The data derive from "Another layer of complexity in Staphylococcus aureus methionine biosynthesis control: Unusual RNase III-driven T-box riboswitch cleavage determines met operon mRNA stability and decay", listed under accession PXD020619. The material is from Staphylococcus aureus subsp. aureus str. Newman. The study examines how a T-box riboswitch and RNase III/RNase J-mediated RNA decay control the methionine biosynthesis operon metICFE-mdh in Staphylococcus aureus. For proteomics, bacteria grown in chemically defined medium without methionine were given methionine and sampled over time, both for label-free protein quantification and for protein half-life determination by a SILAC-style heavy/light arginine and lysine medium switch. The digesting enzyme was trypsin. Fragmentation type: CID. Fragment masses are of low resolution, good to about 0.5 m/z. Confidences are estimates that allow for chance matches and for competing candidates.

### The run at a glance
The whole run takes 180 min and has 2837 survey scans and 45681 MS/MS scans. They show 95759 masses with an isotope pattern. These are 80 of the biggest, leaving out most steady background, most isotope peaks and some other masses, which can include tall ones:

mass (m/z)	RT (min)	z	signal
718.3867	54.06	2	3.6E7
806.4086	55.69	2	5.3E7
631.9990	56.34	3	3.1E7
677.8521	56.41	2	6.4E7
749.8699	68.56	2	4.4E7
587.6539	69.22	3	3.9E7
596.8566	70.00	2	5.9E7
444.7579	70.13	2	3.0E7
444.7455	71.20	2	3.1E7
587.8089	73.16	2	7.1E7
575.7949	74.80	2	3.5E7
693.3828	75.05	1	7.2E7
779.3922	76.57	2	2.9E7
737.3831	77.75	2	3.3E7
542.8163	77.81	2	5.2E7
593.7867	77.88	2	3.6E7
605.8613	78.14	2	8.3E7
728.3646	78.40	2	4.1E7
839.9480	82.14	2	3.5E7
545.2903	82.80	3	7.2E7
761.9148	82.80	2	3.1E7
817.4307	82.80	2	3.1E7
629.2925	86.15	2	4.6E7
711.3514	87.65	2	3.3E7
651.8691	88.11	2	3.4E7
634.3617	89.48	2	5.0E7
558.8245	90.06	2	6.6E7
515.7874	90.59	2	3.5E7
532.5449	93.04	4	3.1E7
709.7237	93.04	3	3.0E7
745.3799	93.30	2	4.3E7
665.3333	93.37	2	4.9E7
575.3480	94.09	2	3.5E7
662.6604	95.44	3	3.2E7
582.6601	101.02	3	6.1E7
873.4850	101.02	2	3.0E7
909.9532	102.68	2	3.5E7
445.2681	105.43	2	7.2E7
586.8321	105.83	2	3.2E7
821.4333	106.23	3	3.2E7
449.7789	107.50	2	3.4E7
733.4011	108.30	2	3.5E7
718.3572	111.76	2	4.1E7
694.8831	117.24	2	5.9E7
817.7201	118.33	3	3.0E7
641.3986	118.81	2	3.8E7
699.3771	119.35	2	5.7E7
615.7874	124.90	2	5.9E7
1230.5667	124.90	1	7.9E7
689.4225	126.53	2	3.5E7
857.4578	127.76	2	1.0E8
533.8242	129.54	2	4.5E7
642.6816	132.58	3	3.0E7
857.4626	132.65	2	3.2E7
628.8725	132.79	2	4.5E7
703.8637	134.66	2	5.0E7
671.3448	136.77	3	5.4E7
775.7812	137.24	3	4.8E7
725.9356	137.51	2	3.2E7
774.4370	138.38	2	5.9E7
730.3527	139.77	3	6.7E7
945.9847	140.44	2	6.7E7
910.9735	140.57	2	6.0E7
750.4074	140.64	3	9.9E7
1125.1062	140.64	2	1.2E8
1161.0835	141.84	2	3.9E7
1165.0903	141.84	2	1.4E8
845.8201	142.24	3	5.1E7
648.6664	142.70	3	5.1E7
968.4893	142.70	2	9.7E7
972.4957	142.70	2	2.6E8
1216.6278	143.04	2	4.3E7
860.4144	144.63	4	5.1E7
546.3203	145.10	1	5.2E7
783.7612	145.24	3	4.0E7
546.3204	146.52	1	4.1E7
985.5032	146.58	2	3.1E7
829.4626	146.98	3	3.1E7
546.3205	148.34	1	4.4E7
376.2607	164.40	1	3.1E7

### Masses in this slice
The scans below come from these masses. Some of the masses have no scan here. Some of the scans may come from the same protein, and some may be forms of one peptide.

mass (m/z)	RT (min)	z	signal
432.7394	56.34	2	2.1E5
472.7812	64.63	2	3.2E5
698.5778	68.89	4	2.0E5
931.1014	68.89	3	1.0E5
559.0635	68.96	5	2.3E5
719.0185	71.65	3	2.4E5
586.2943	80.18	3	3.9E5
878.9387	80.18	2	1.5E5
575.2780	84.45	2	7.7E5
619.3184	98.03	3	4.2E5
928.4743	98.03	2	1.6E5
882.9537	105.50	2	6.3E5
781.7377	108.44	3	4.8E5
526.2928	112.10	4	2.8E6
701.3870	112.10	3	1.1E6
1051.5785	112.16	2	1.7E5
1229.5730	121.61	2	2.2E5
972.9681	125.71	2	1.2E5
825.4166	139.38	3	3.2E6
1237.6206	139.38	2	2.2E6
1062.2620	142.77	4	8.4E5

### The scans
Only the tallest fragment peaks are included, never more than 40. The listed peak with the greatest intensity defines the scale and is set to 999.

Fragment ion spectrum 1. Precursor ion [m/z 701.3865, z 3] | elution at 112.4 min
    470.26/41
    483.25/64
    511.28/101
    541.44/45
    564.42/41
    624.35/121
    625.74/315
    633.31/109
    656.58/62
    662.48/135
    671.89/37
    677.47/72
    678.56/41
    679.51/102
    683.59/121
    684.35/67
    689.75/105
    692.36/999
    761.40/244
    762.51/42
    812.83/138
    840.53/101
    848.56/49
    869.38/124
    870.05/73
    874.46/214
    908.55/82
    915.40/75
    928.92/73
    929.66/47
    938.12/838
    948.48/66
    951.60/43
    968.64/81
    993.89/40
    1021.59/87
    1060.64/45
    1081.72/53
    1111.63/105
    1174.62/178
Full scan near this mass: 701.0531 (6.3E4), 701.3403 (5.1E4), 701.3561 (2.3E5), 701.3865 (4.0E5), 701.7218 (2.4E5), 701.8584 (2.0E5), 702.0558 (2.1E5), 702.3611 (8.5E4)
Matched peaks:
- 564.42: y5
- 677.47: y6 +I
- 840.53: y7 +Y
- 968.64: y8 +Q
- 1081.72: y9 +I
- 541.44: y9^2+
- 662.48: y11^2+ +EI
- 869.38: y15^2+
- 938.12: y16^2+ +H
- 625.74: y16^3+
- 908.55: b8
- 1021.59: b9 +I
- 511.28: b9^2+
- 951.60: y8-17
- 633.31: b6-17
- 761.40: b7-18
- 678.56: y6 isotope
Sequence: VQHLTAEEIIQYISDAK(+8)K(+8) [high]

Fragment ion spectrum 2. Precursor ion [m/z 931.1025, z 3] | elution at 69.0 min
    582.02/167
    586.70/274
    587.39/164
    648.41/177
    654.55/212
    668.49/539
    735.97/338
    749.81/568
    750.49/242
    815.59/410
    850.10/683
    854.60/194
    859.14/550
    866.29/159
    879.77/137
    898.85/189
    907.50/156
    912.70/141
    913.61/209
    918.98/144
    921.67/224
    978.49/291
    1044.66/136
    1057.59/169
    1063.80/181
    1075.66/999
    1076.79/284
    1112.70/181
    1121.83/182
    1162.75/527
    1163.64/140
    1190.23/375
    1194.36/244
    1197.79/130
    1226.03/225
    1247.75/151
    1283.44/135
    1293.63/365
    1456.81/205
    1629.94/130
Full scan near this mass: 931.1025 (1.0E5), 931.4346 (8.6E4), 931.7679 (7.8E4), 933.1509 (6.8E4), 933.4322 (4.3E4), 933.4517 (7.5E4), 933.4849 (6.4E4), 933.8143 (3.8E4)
Matched peaks:
- 648.41: y6
- 921.67: y9 +GTD
- 978.49: y10 +G
- 1075.66: y11 +P
- 1162.75: y12 +S
- 582.02: y12^2+
- 1293.63: y13 +M
- 1456.81: y14 +Y
- 1121.83: y20^2+
- 1190.23: y21^2+ +H
- 1226.03: y22^2+ +A
- 1044.66: b9
- 668.49: b11^2+ +QY
- 749.81: b12^2+ +Y
- 1629.94: b13 +M
- 815.59: b13^2+
- 859.14: b14^2+ +S
- 1194.36: b22^2+
- 1057.59: y11-18
- 1112.70: y20-18^2+
- 850.10: b14-18^2+
- 907.50: b8 or b15^2+
- 1076.79: y11 isotope
- 1163.64: y12 isotope
Sequence: LVEAHDIEHQYYMSPGGTDGGEIHK(+8) [high]

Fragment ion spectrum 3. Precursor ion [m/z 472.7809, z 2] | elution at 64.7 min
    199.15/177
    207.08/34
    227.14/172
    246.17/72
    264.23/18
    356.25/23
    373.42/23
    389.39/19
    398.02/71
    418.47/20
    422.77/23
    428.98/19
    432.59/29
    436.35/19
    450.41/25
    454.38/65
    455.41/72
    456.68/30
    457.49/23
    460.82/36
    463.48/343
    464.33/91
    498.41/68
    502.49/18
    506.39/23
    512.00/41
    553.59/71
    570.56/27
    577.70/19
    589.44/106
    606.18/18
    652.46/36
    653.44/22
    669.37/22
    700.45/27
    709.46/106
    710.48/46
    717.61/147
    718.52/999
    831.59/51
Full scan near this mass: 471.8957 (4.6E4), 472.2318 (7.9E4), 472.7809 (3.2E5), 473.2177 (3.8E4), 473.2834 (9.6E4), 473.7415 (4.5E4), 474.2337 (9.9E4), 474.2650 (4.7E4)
Matched peaks:
- 389.39: y3 +AYK(+8)
- 589.44: y5 +SL
- 718.52: y6 +E
- 831.59: y7 +I
- 227.14: b2 +LI
- 356.25: b3 +E
- 700.45: y6-18
- 199.15: a2
- 463.48: prec-18^2+
Sequence: LIESLAYK(+8) [high]

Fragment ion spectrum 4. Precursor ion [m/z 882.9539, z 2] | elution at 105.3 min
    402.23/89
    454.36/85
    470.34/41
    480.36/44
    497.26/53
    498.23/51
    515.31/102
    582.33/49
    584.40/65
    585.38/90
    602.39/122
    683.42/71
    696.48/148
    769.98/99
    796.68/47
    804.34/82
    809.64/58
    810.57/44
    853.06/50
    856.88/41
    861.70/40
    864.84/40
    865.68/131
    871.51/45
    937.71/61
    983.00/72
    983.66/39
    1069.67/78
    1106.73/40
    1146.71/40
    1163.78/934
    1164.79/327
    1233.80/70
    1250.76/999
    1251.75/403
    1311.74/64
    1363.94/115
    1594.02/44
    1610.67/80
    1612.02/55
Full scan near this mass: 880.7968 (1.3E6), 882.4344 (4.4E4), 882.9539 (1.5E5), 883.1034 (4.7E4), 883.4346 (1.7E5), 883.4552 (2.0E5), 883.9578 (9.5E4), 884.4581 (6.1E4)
Matched peaks:
- 454.36: y3 +WIK(+8)
- 696.48: y5 +NQ
- 809.64: y6 +I
- 937.71: y7 +Q
- 1163.78: y9 +PE
- 1250.76: y10 +S
- 1363.94: y11 +I
- 804.34: y13^2+ +NE
- 402.23: b4
- 515.31: b5 +I
- 602.39: b6 +S
- 1069.67: b10
- 1311.74: b12 +NQ
- 1146.71: y9-17
- 1233.80: y10-17
- 497.26: b5-18
- 584.40: b6-18
- 585.38: b6-17
- 1164.79: y9 isotope
- 1251.75: y10 isotope
Sequence: SANEISPEQINQWIK(+8) [high]

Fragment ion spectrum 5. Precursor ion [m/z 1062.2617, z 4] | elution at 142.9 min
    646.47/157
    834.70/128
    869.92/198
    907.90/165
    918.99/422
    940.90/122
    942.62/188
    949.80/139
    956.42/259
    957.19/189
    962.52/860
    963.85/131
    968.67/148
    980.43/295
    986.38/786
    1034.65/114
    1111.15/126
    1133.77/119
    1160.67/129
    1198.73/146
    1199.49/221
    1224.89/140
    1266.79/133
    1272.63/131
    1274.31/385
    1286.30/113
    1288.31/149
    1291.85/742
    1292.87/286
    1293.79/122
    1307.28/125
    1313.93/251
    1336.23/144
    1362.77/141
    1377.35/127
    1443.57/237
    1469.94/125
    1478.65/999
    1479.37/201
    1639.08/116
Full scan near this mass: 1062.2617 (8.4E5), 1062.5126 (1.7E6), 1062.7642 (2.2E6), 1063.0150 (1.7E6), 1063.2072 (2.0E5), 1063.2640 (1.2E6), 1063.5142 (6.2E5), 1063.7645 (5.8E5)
Matched peaks:
- 1291.85: y10
- 646.47: y10^2+
- 1362.77: y11 +A
- 1198.73: b21^2+
- 1377.35: b24^2+ +TQQ
- 962.52: b25^3+ +M
- 1478.65: b26^2+ +A
- 1292.87: y10 isotope
Sequence: IQTLTELHGAPGFEEEVK(+8)NYMTQQMAPYVDEFIENR(+10) [low]

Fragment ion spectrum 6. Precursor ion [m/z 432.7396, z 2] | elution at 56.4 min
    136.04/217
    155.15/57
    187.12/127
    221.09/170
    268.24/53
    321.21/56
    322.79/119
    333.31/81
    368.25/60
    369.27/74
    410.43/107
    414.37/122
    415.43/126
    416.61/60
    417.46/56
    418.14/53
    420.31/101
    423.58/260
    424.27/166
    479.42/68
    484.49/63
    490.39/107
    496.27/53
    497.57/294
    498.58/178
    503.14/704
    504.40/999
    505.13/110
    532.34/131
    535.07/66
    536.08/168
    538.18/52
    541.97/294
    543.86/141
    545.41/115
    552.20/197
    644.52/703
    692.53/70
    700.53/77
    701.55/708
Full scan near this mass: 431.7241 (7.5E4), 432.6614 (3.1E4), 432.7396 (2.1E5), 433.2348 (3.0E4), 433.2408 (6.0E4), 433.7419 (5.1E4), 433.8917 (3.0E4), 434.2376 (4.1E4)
Matched peaks:
- 155.15: y1 +K(+8)
- 268.24: y2 +L
- 369.27: y3 +T
- 497.57: y4 +Q
- 644.52: y5 +F
- 322.79: y5^2+
- 701.55: y6 +G
- 221.09: b2 +YG
- 368.25: b3 +F
- 496.27: b4 +Q
- 692.53: b6-18
Sequence: YGFQTLK(+8) [high]

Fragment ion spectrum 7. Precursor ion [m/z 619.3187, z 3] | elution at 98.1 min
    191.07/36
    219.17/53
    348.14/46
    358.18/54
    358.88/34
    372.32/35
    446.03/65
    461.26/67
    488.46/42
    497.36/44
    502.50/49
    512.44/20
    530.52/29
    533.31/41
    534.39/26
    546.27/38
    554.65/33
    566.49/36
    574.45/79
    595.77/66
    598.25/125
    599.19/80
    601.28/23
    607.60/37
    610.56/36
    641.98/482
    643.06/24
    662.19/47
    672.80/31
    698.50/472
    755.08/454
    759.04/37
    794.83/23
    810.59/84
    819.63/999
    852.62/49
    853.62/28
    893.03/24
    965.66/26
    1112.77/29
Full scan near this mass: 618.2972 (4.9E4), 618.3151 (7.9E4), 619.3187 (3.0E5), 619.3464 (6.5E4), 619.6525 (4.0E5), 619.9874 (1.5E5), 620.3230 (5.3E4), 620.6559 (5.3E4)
Matched peaks:
- 497.36: y8^2+
- 598.25: y10^2+ +SD
- 641.98: y11^2+ +S
- 698.50: y12^2+ +I
- 755.08: y13^2+ +L
- 819.63: y14^2+ +E
- 893.03: y15^2+ +F
- 219.17: b2 +AF
- 348.14: b3 +E
- 461.26: b4 +L
- 574.45: b5 +I
- 810.59: y14-18^2+
- 191.07: a2
Sequence: AFELISSDDR(+10)LTDEVK(+8) [high]

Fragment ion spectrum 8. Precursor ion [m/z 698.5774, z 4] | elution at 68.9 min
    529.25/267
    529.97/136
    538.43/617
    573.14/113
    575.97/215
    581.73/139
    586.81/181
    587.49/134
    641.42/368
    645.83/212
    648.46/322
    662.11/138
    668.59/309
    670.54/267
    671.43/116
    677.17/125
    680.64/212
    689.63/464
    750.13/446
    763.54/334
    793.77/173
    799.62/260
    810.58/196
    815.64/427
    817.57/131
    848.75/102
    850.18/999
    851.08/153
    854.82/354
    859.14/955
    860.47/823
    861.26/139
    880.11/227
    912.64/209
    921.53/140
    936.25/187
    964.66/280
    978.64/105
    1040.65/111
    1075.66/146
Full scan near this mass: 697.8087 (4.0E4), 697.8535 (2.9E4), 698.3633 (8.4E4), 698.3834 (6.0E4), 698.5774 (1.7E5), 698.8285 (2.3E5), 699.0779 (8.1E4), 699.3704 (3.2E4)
Same neutral mass as scan 2, at another charge and at about the same time. The peaks in common include that scan's b12^2+, b13^2+, b14^2+, y6, y9, y10, y11 and y12^2+.
Matched peaks:
- 648.46: y6
- 763.54: y7 +D
- 921.53: y9 +GT
- 978.64: y10 +G
- 1075.66: y11 +P
- 538.43: y11^2+
- 581.73: y12^2+ +S
- 810.58: y15^2+ +YYM
- 817.57: y22^3+
- 860.47: y23^3+ +E
- 586.81: b10^2+
- 668.59: b11^2+ +Y
- 750.13: b12^2+ +Y
- 815.64: b13^2+ +M
- 859.14: b14^2+ +S
- 936.25: b16^2+ +PG
- 964.66: b17^2+ +G
- 677.17: b18^3+ +T
Sequence: LVEAHDIEHQYYMSPGGTDGGEIHK(+8) [high]

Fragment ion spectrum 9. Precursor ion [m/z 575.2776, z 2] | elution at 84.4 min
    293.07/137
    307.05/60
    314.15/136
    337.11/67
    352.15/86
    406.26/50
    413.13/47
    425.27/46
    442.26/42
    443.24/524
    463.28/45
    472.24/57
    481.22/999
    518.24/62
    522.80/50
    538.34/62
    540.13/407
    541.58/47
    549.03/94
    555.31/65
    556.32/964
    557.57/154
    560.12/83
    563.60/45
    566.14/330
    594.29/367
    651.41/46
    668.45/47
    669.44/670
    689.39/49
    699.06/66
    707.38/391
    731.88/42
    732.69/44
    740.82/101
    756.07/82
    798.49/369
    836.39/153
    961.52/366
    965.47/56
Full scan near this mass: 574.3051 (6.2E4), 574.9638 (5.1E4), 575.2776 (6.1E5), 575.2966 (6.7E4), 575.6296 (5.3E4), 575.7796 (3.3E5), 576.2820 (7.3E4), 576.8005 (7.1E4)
Matched peaks:
- 314.15: y2 +ER(+10)
- 443.24: y3 +E
- 556.32: y4 +I
- 669.44: y5 +I
- 798.49: y6 +E
- 961.52: y7 +Y
- 352.15: b3 +GMY
- 481.22: b4 +E
- 594.29: b5 +I
- 707.38: b6 +I
- 836.39: b7 +E
- 965.47: b8 +E
- 425.27: y3-18
- 538.34: y4-18
- 651.41: y5-18
- 463.28: b4-18
- 689.39: b6-18
- 566.14: prec-18^2+
Sequence: GMYEIIEER(+10) [high]

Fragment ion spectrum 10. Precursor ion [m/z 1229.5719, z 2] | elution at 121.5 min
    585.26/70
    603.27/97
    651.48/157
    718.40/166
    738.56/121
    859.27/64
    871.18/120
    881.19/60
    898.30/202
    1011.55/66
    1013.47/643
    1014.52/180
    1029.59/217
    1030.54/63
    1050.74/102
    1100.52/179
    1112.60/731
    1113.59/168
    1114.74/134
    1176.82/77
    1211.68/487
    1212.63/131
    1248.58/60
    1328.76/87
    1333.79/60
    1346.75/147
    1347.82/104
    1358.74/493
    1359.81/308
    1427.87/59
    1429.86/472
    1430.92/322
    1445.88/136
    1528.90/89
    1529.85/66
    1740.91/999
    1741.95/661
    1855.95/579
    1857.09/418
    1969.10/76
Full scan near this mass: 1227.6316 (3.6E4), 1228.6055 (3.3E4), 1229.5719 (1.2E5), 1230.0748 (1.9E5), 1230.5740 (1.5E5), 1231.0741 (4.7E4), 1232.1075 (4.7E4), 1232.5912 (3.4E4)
Matched peaks:
- 651.48: y6
- 738.56: y7 +S
- 1013.47: y9 +DC(cam)
- 1112.60: y10 +V
- 1211.68: y11 +V
- 1358.74: y12 +F
- 1429.86: y13 +A
- 1528.90: y14 +V
- 1740.91: y16 +PD
- 871.18: y16^2+
- 1855.95: y17 +D
- 1969.10: y18 +I
- 1050.74: y19^2+ +M
- 603.27: b6
- 718.40: b7 +D
- 1029.59: b10 +PDV
- 1100.52: b11 +A
- 1346.75: b13 +FV
- 1445.88: b14 +V
- 585.26: b6-18
- 1011.55: b10-18
- 1328.76: b13-18
- 1427.87: b14-18
- 1014.52: y9 isotope
- 1030.54: b10 isotope
- 1113.59: y10 isotope
- 1212.63: y11 isotope
- 1347.82: b13 isotope
- 1359.81: y12 isotope
- 1430.92: y13 isotope
- 1529.85: y14 isotope
- 1741.95: y16 isotope
- 1857.09: y17 isotope
Sequence: ASAEMIDPDVAFVVDC(cam)SPANDVK(+8) [high]

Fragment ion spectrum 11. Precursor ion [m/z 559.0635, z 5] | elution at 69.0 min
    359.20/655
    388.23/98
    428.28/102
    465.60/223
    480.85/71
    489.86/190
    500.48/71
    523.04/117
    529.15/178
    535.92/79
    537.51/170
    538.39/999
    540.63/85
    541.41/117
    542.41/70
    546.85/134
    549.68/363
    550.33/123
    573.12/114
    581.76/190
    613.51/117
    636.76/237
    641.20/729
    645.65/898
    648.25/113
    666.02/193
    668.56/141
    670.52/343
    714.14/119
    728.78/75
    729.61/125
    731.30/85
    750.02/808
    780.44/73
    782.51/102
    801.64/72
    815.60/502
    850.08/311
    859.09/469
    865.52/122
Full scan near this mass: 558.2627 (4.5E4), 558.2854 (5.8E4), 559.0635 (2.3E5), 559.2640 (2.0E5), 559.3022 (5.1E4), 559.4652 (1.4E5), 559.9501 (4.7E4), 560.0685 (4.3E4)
The same neutral mass as scan 8, at another charge and at about the same time. Shared peaks include scan 8's b11^2+, b12^2+, b13^2+, b14^2+, y6, y11^2+ and y12^2+.
Matched peaks:
- 648.25: y6
- 489.86: y10^2+
- 538.39: y11^2+ +P
- 581.76: y12^2+ +S
- 728.78: y14^2+ +YM
- 550.33: b5
- 523.04: b9^2+
- 668.56: b11^2+ +QY
- 750.02: b12^2+ +Y
- 500.48: b12^3+
- 815.60: b13^2+ +M
- 859.09: b14^2+ +S
- 850.08: b14-18^2+
- 388.23: y3-17 or y12^3+
Sequence: LVEAHDIEHQYYMSPGGTDGGEIHK(+8) [fairly high]

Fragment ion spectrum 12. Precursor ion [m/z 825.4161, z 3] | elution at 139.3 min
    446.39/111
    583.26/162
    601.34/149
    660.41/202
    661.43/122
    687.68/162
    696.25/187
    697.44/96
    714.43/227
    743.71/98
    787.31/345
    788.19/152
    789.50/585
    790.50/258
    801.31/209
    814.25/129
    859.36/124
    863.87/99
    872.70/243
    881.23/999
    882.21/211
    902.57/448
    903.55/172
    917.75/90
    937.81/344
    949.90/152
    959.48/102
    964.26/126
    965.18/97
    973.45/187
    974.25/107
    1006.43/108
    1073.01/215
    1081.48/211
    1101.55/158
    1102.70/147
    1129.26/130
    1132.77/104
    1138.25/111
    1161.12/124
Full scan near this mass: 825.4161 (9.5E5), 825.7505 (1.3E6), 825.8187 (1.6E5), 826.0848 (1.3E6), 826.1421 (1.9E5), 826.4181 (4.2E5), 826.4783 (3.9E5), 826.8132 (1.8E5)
Matched peaks:
- 446.39: y3 +QYK(+8)
- 660.41: y5 +TL
- 789.50: y6 +E
- 902.57: y7 +I
- 687.68: y11^2+
- 881.23: y14^2+ +C(cam)NL
- 937.81: y15^2+ +I
- 601.34: b6
- 714.43: b7 +I
- 1101.55: b10 +C(cam)NL
- 787.31: b14^2+
- 583.26: b6-18
- 790.50: y6 isotope
- 903.55: y7 isotope
Sequence: SLLSEAIC(cam)NLDNNQIETLQYK(+8) [high]

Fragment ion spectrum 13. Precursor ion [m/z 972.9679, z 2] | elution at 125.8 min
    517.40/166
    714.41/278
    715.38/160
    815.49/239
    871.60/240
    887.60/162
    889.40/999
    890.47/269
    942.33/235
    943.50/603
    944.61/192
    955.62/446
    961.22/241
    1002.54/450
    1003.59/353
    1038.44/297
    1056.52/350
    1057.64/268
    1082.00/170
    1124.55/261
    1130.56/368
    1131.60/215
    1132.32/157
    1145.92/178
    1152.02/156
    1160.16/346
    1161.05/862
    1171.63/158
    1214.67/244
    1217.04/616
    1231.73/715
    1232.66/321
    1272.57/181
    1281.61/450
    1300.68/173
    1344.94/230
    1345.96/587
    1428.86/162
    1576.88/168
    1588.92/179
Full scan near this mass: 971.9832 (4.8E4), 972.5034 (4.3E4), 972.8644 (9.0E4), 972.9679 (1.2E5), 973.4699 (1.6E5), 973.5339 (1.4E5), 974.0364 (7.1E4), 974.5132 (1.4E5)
Matched peaks:
- 517.40: y4
- 889.40: y7 +DEQ
- 1002.54: y8 +I
- 1130.56: y9 +Q
- 1231.73: y10 +T
- 1344.94: y11 +L
- 1588.92: y13 +DE
- 714.41: b7
- 815.49: b8 +T
- 943.50: b9 +Q
- 1056.52: b10 +I
- 1171.63: b11 +D
- 1300.68: b12 +E
- 1428.86: b13 +Q
- 1214.67: y10-17
- 1038.44: b10-18
- 1272.57: a12
- 715.38: b7 isotope
- 890.47: y7 isotope
- 944.61: b9 isotope
- 1003.59: y8 isotope
- 1057.64: b10 isotope
- 1131.60: y9 isotope
- 1232.66: y10 isotope
Sequence: DAAVDELTQIDEQFNTK(+8) [high]

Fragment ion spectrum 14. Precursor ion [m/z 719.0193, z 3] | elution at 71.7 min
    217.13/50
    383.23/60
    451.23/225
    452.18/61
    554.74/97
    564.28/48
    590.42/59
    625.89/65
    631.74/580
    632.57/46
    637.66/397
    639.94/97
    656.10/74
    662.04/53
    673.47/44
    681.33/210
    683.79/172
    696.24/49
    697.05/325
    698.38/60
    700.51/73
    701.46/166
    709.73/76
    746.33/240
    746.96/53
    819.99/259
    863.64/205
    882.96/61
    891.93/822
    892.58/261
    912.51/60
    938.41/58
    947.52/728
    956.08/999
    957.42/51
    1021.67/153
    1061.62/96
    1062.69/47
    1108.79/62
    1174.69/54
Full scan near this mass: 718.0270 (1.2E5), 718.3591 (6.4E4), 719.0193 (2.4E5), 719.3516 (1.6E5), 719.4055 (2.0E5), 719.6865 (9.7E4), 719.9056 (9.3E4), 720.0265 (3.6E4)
Matched peaks:
- 590.42: y10^2+
- 639.94: y11^2+ +V
- 697.05: y12^2+ +N
- 819.99: y14^2+ +FV
- 863.64: y15^2+ +S
- 891.93: y16^2+ +G
- 956.08: y17^2+ +Q
- 637.66: y17^3+
- 1021.67: y18^2+ +M
- 681.33: y18^3+
- 957.42: b17^2+
- 882.96: y16-18^2+
- 217.13: a2
- 746.33: y13^2+ or b7-17
Sequence: IMQGSFVNVNGHQC(cam)EVIGR(+10) [high]

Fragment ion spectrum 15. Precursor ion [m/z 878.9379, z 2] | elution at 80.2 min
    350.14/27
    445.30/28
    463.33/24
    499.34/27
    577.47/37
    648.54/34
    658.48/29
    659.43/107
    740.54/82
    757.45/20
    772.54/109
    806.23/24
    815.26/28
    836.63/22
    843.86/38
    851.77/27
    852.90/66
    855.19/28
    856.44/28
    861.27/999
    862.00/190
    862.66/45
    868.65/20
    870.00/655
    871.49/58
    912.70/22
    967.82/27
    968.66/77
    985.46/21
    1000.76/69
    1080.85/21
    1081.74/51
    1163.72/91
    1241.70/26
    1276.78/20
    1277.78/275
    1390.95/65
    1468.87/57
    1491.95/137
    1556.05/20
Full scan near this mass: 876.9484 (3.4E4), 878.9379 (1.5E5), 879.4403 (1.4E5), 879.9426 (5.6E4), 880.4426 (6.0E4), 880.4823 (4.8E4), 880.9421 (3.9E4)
Matched peaks:
- 499.34: y4
- 659.43: y5 +C(cam)
- 772.54: y6 +L
- 871.49: y7 +V
- 1000.76: y8 +E
- 1163.72: y9 +Y
- 1277.78: y10 +N
- 1390.95: y11 +I
- 1491.95: y12 +T
- 815.26: y13^2+ +H
- 757.45: b6
- 985.46: b8 +EV
- 350.14: b3-17
- 463.33: b4-17
- 577.47: b5-17
- 740.54: b6-17
- 868.65: b7-18
- 968.66: b8-17
- 1081.74: b9-17
- 1241.70: b10-17
- 1468.87: b12-17
- 1556.05: b13-17
- 870.00: prec-18^2+
Sequence: QHTINYEVLC(cam)NLSR(+10) [high]

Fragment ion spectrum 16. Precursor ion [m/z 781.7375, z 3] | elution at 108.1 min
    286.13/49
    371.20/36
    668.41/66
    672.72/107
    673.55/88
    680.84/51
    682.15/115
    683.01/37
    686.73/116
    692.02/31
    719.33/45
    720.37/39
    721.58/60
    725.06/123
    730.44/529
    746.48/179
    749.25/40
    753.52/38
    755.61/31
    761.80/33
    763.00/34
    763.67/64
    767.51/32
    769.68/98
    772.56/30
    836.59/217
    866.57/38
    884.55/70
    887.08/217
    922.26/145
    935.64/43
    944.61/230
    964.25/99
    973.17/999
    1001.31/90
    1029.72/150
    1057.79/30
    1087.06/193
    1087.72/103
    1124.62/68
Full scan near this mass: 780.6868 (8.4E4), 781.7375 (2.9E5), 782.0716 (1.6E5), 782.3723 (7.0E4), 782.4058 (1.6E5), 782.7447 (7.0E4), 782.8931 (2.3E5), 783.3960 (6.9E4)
Matched peaks:
- 1124.62: y9
- 682.15: y11^2+ +HT
- 730.44: y12^2+ +P
- 836.59: y14^2+ +IV
- 887.08: y15^2+ +T
- 944.61: y16^2+ +D
- 973.17: y17^2+ +G
- 1029.72: y18^2+ +I
- 686.73: y18^3+
- 1087.06: y19^2+ +D
- 725.06: y19^3+
- 763.00: y20^3+ +I
- 286.13: b3 +GID
- 884.55: b9
- 721.58: y12-18^2+
- 935.64: y16-18^2+
- 964.25: y17-18^2+
- 767.51: b8-18
- 866.57: b9-18
Sequence: GIDIGDTIVPHTPFTQLSEHR(+10) [fairly high]

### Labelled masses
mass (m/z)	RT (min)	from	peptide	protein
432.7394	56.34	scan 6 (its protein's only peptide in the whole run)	YGFQTLK(+8)	S1 motif domain-containing protein (A0A0H3K7R9) (rests on one peptide)
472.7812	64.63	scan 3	LIESLAYK(+8)	sigB
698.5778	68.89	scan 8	LVEAHDIEHQYYMSPGGTDGGEIHK(+8)	Glutamyl-aminopeptidase (A0A0H3KH34)
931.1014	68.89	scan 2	LVEAHDIEHQYYMSPGGTDGGEIHK(+8)	Glutamyl-aminopeptidase (A0A0H3KH34)
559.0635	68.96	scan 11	LVEAHDIEHQYYMSPGGTDGGEIHK(+8)	Glutamyl-aminopeptidase (A0A0H3KH34)
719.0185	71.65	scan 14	IMQGSFVNVNGHQC(cam)EVIGR(+10)	alr (or a close relative)
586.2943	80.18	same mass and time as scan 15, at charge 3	QHTINYEVLC(cam)NLSR(+10)	alr (or a close relative)
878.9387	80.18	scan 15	QHTINYEVLC(cam)NLSR(+10)	alr (or a close relative)
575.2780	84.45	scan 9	GMYEIIEER(+10)	rqcP
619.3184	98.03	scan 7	AFELISSDDR(+10)LTDEVK(+8)	ispA
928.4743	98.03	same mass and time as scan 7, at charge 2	AFELISSDDR(+10)LTDEVK(+8)	ispA
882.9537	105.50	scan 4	SANEISPEQINQWIK(+8)	sigB
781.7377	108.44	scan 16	GIDIGDTIVPHTPFTQLSEHR(+10)	Glutamyl-aminopeptidase (A0A0H3KH34)
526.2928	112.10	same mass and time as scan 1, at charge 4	VQHLTAEEIIQYISDAK(+8)K(+8)	dapH
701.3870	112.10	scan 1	VQHLTAEEIIQYISDAK(+8)K(+8)	dapH
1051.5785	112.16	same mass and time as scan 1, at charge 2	VQHLTAEEIIQYISDAK(+8)K(+8)	dapH
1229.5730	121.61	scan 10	ASAEMIDPDVAFVVDC(cam)SPANDVK(+8)	Glutamyl-aminopeptidase (A0A0H3KH34)
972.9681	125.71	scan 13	DAAVDELTQIDEQFNTK(+8)	ispA
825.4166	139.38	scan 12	SLLSEAIC(cam)NLDNNQIETLQYK(+8)	Glutamyl-aminopeptidase (A0A0H3KH34)
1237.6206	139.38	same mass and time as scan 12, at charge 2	SLLSEAIC(cam)NLDNNQIETLQYK(+8)	Glutamyl-aminopeptidase (A0A0H3KH34)
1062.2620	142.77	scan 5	IQTLTELHGAPGFEEEVK(+8)NYMTQQMAPYVDEFIENR(+10) (uncertain)	Glutamyl-aminopeptidase (A0A0H3KH34), if the peptide is right

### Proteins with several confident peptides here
- Scans 2, 8, 10, 11, 12 and 16: 4 peptides of Glutamyl-aminopeptidase (NWMN_1638, A0A0H3KH34). These scans cover residues 155-175, 223-245, 280-304 and 338-358 of its 358 residues. Scan 5 may belong here too.
- Scans 3 and 4: 2 peptides of RNA polymerase sigma factor (sigB, A0A0H3K9K0). These scans cover residues 7-21 and 42-49 of its 256 residues.
- Scans 7 and 13: 2 peptides of Farnesyl diphosphate synthase (ispA, A0A0H3K8P7). These scans cover residues 119-134 and 263-279 of its 293 residues.
- Scans 14 and 15: 2 peptides of Alanine racemase (alr, A6QIR5). These scans cover residues 291-309 and 349-362 of its 382 residues. Each could also come from a close relative.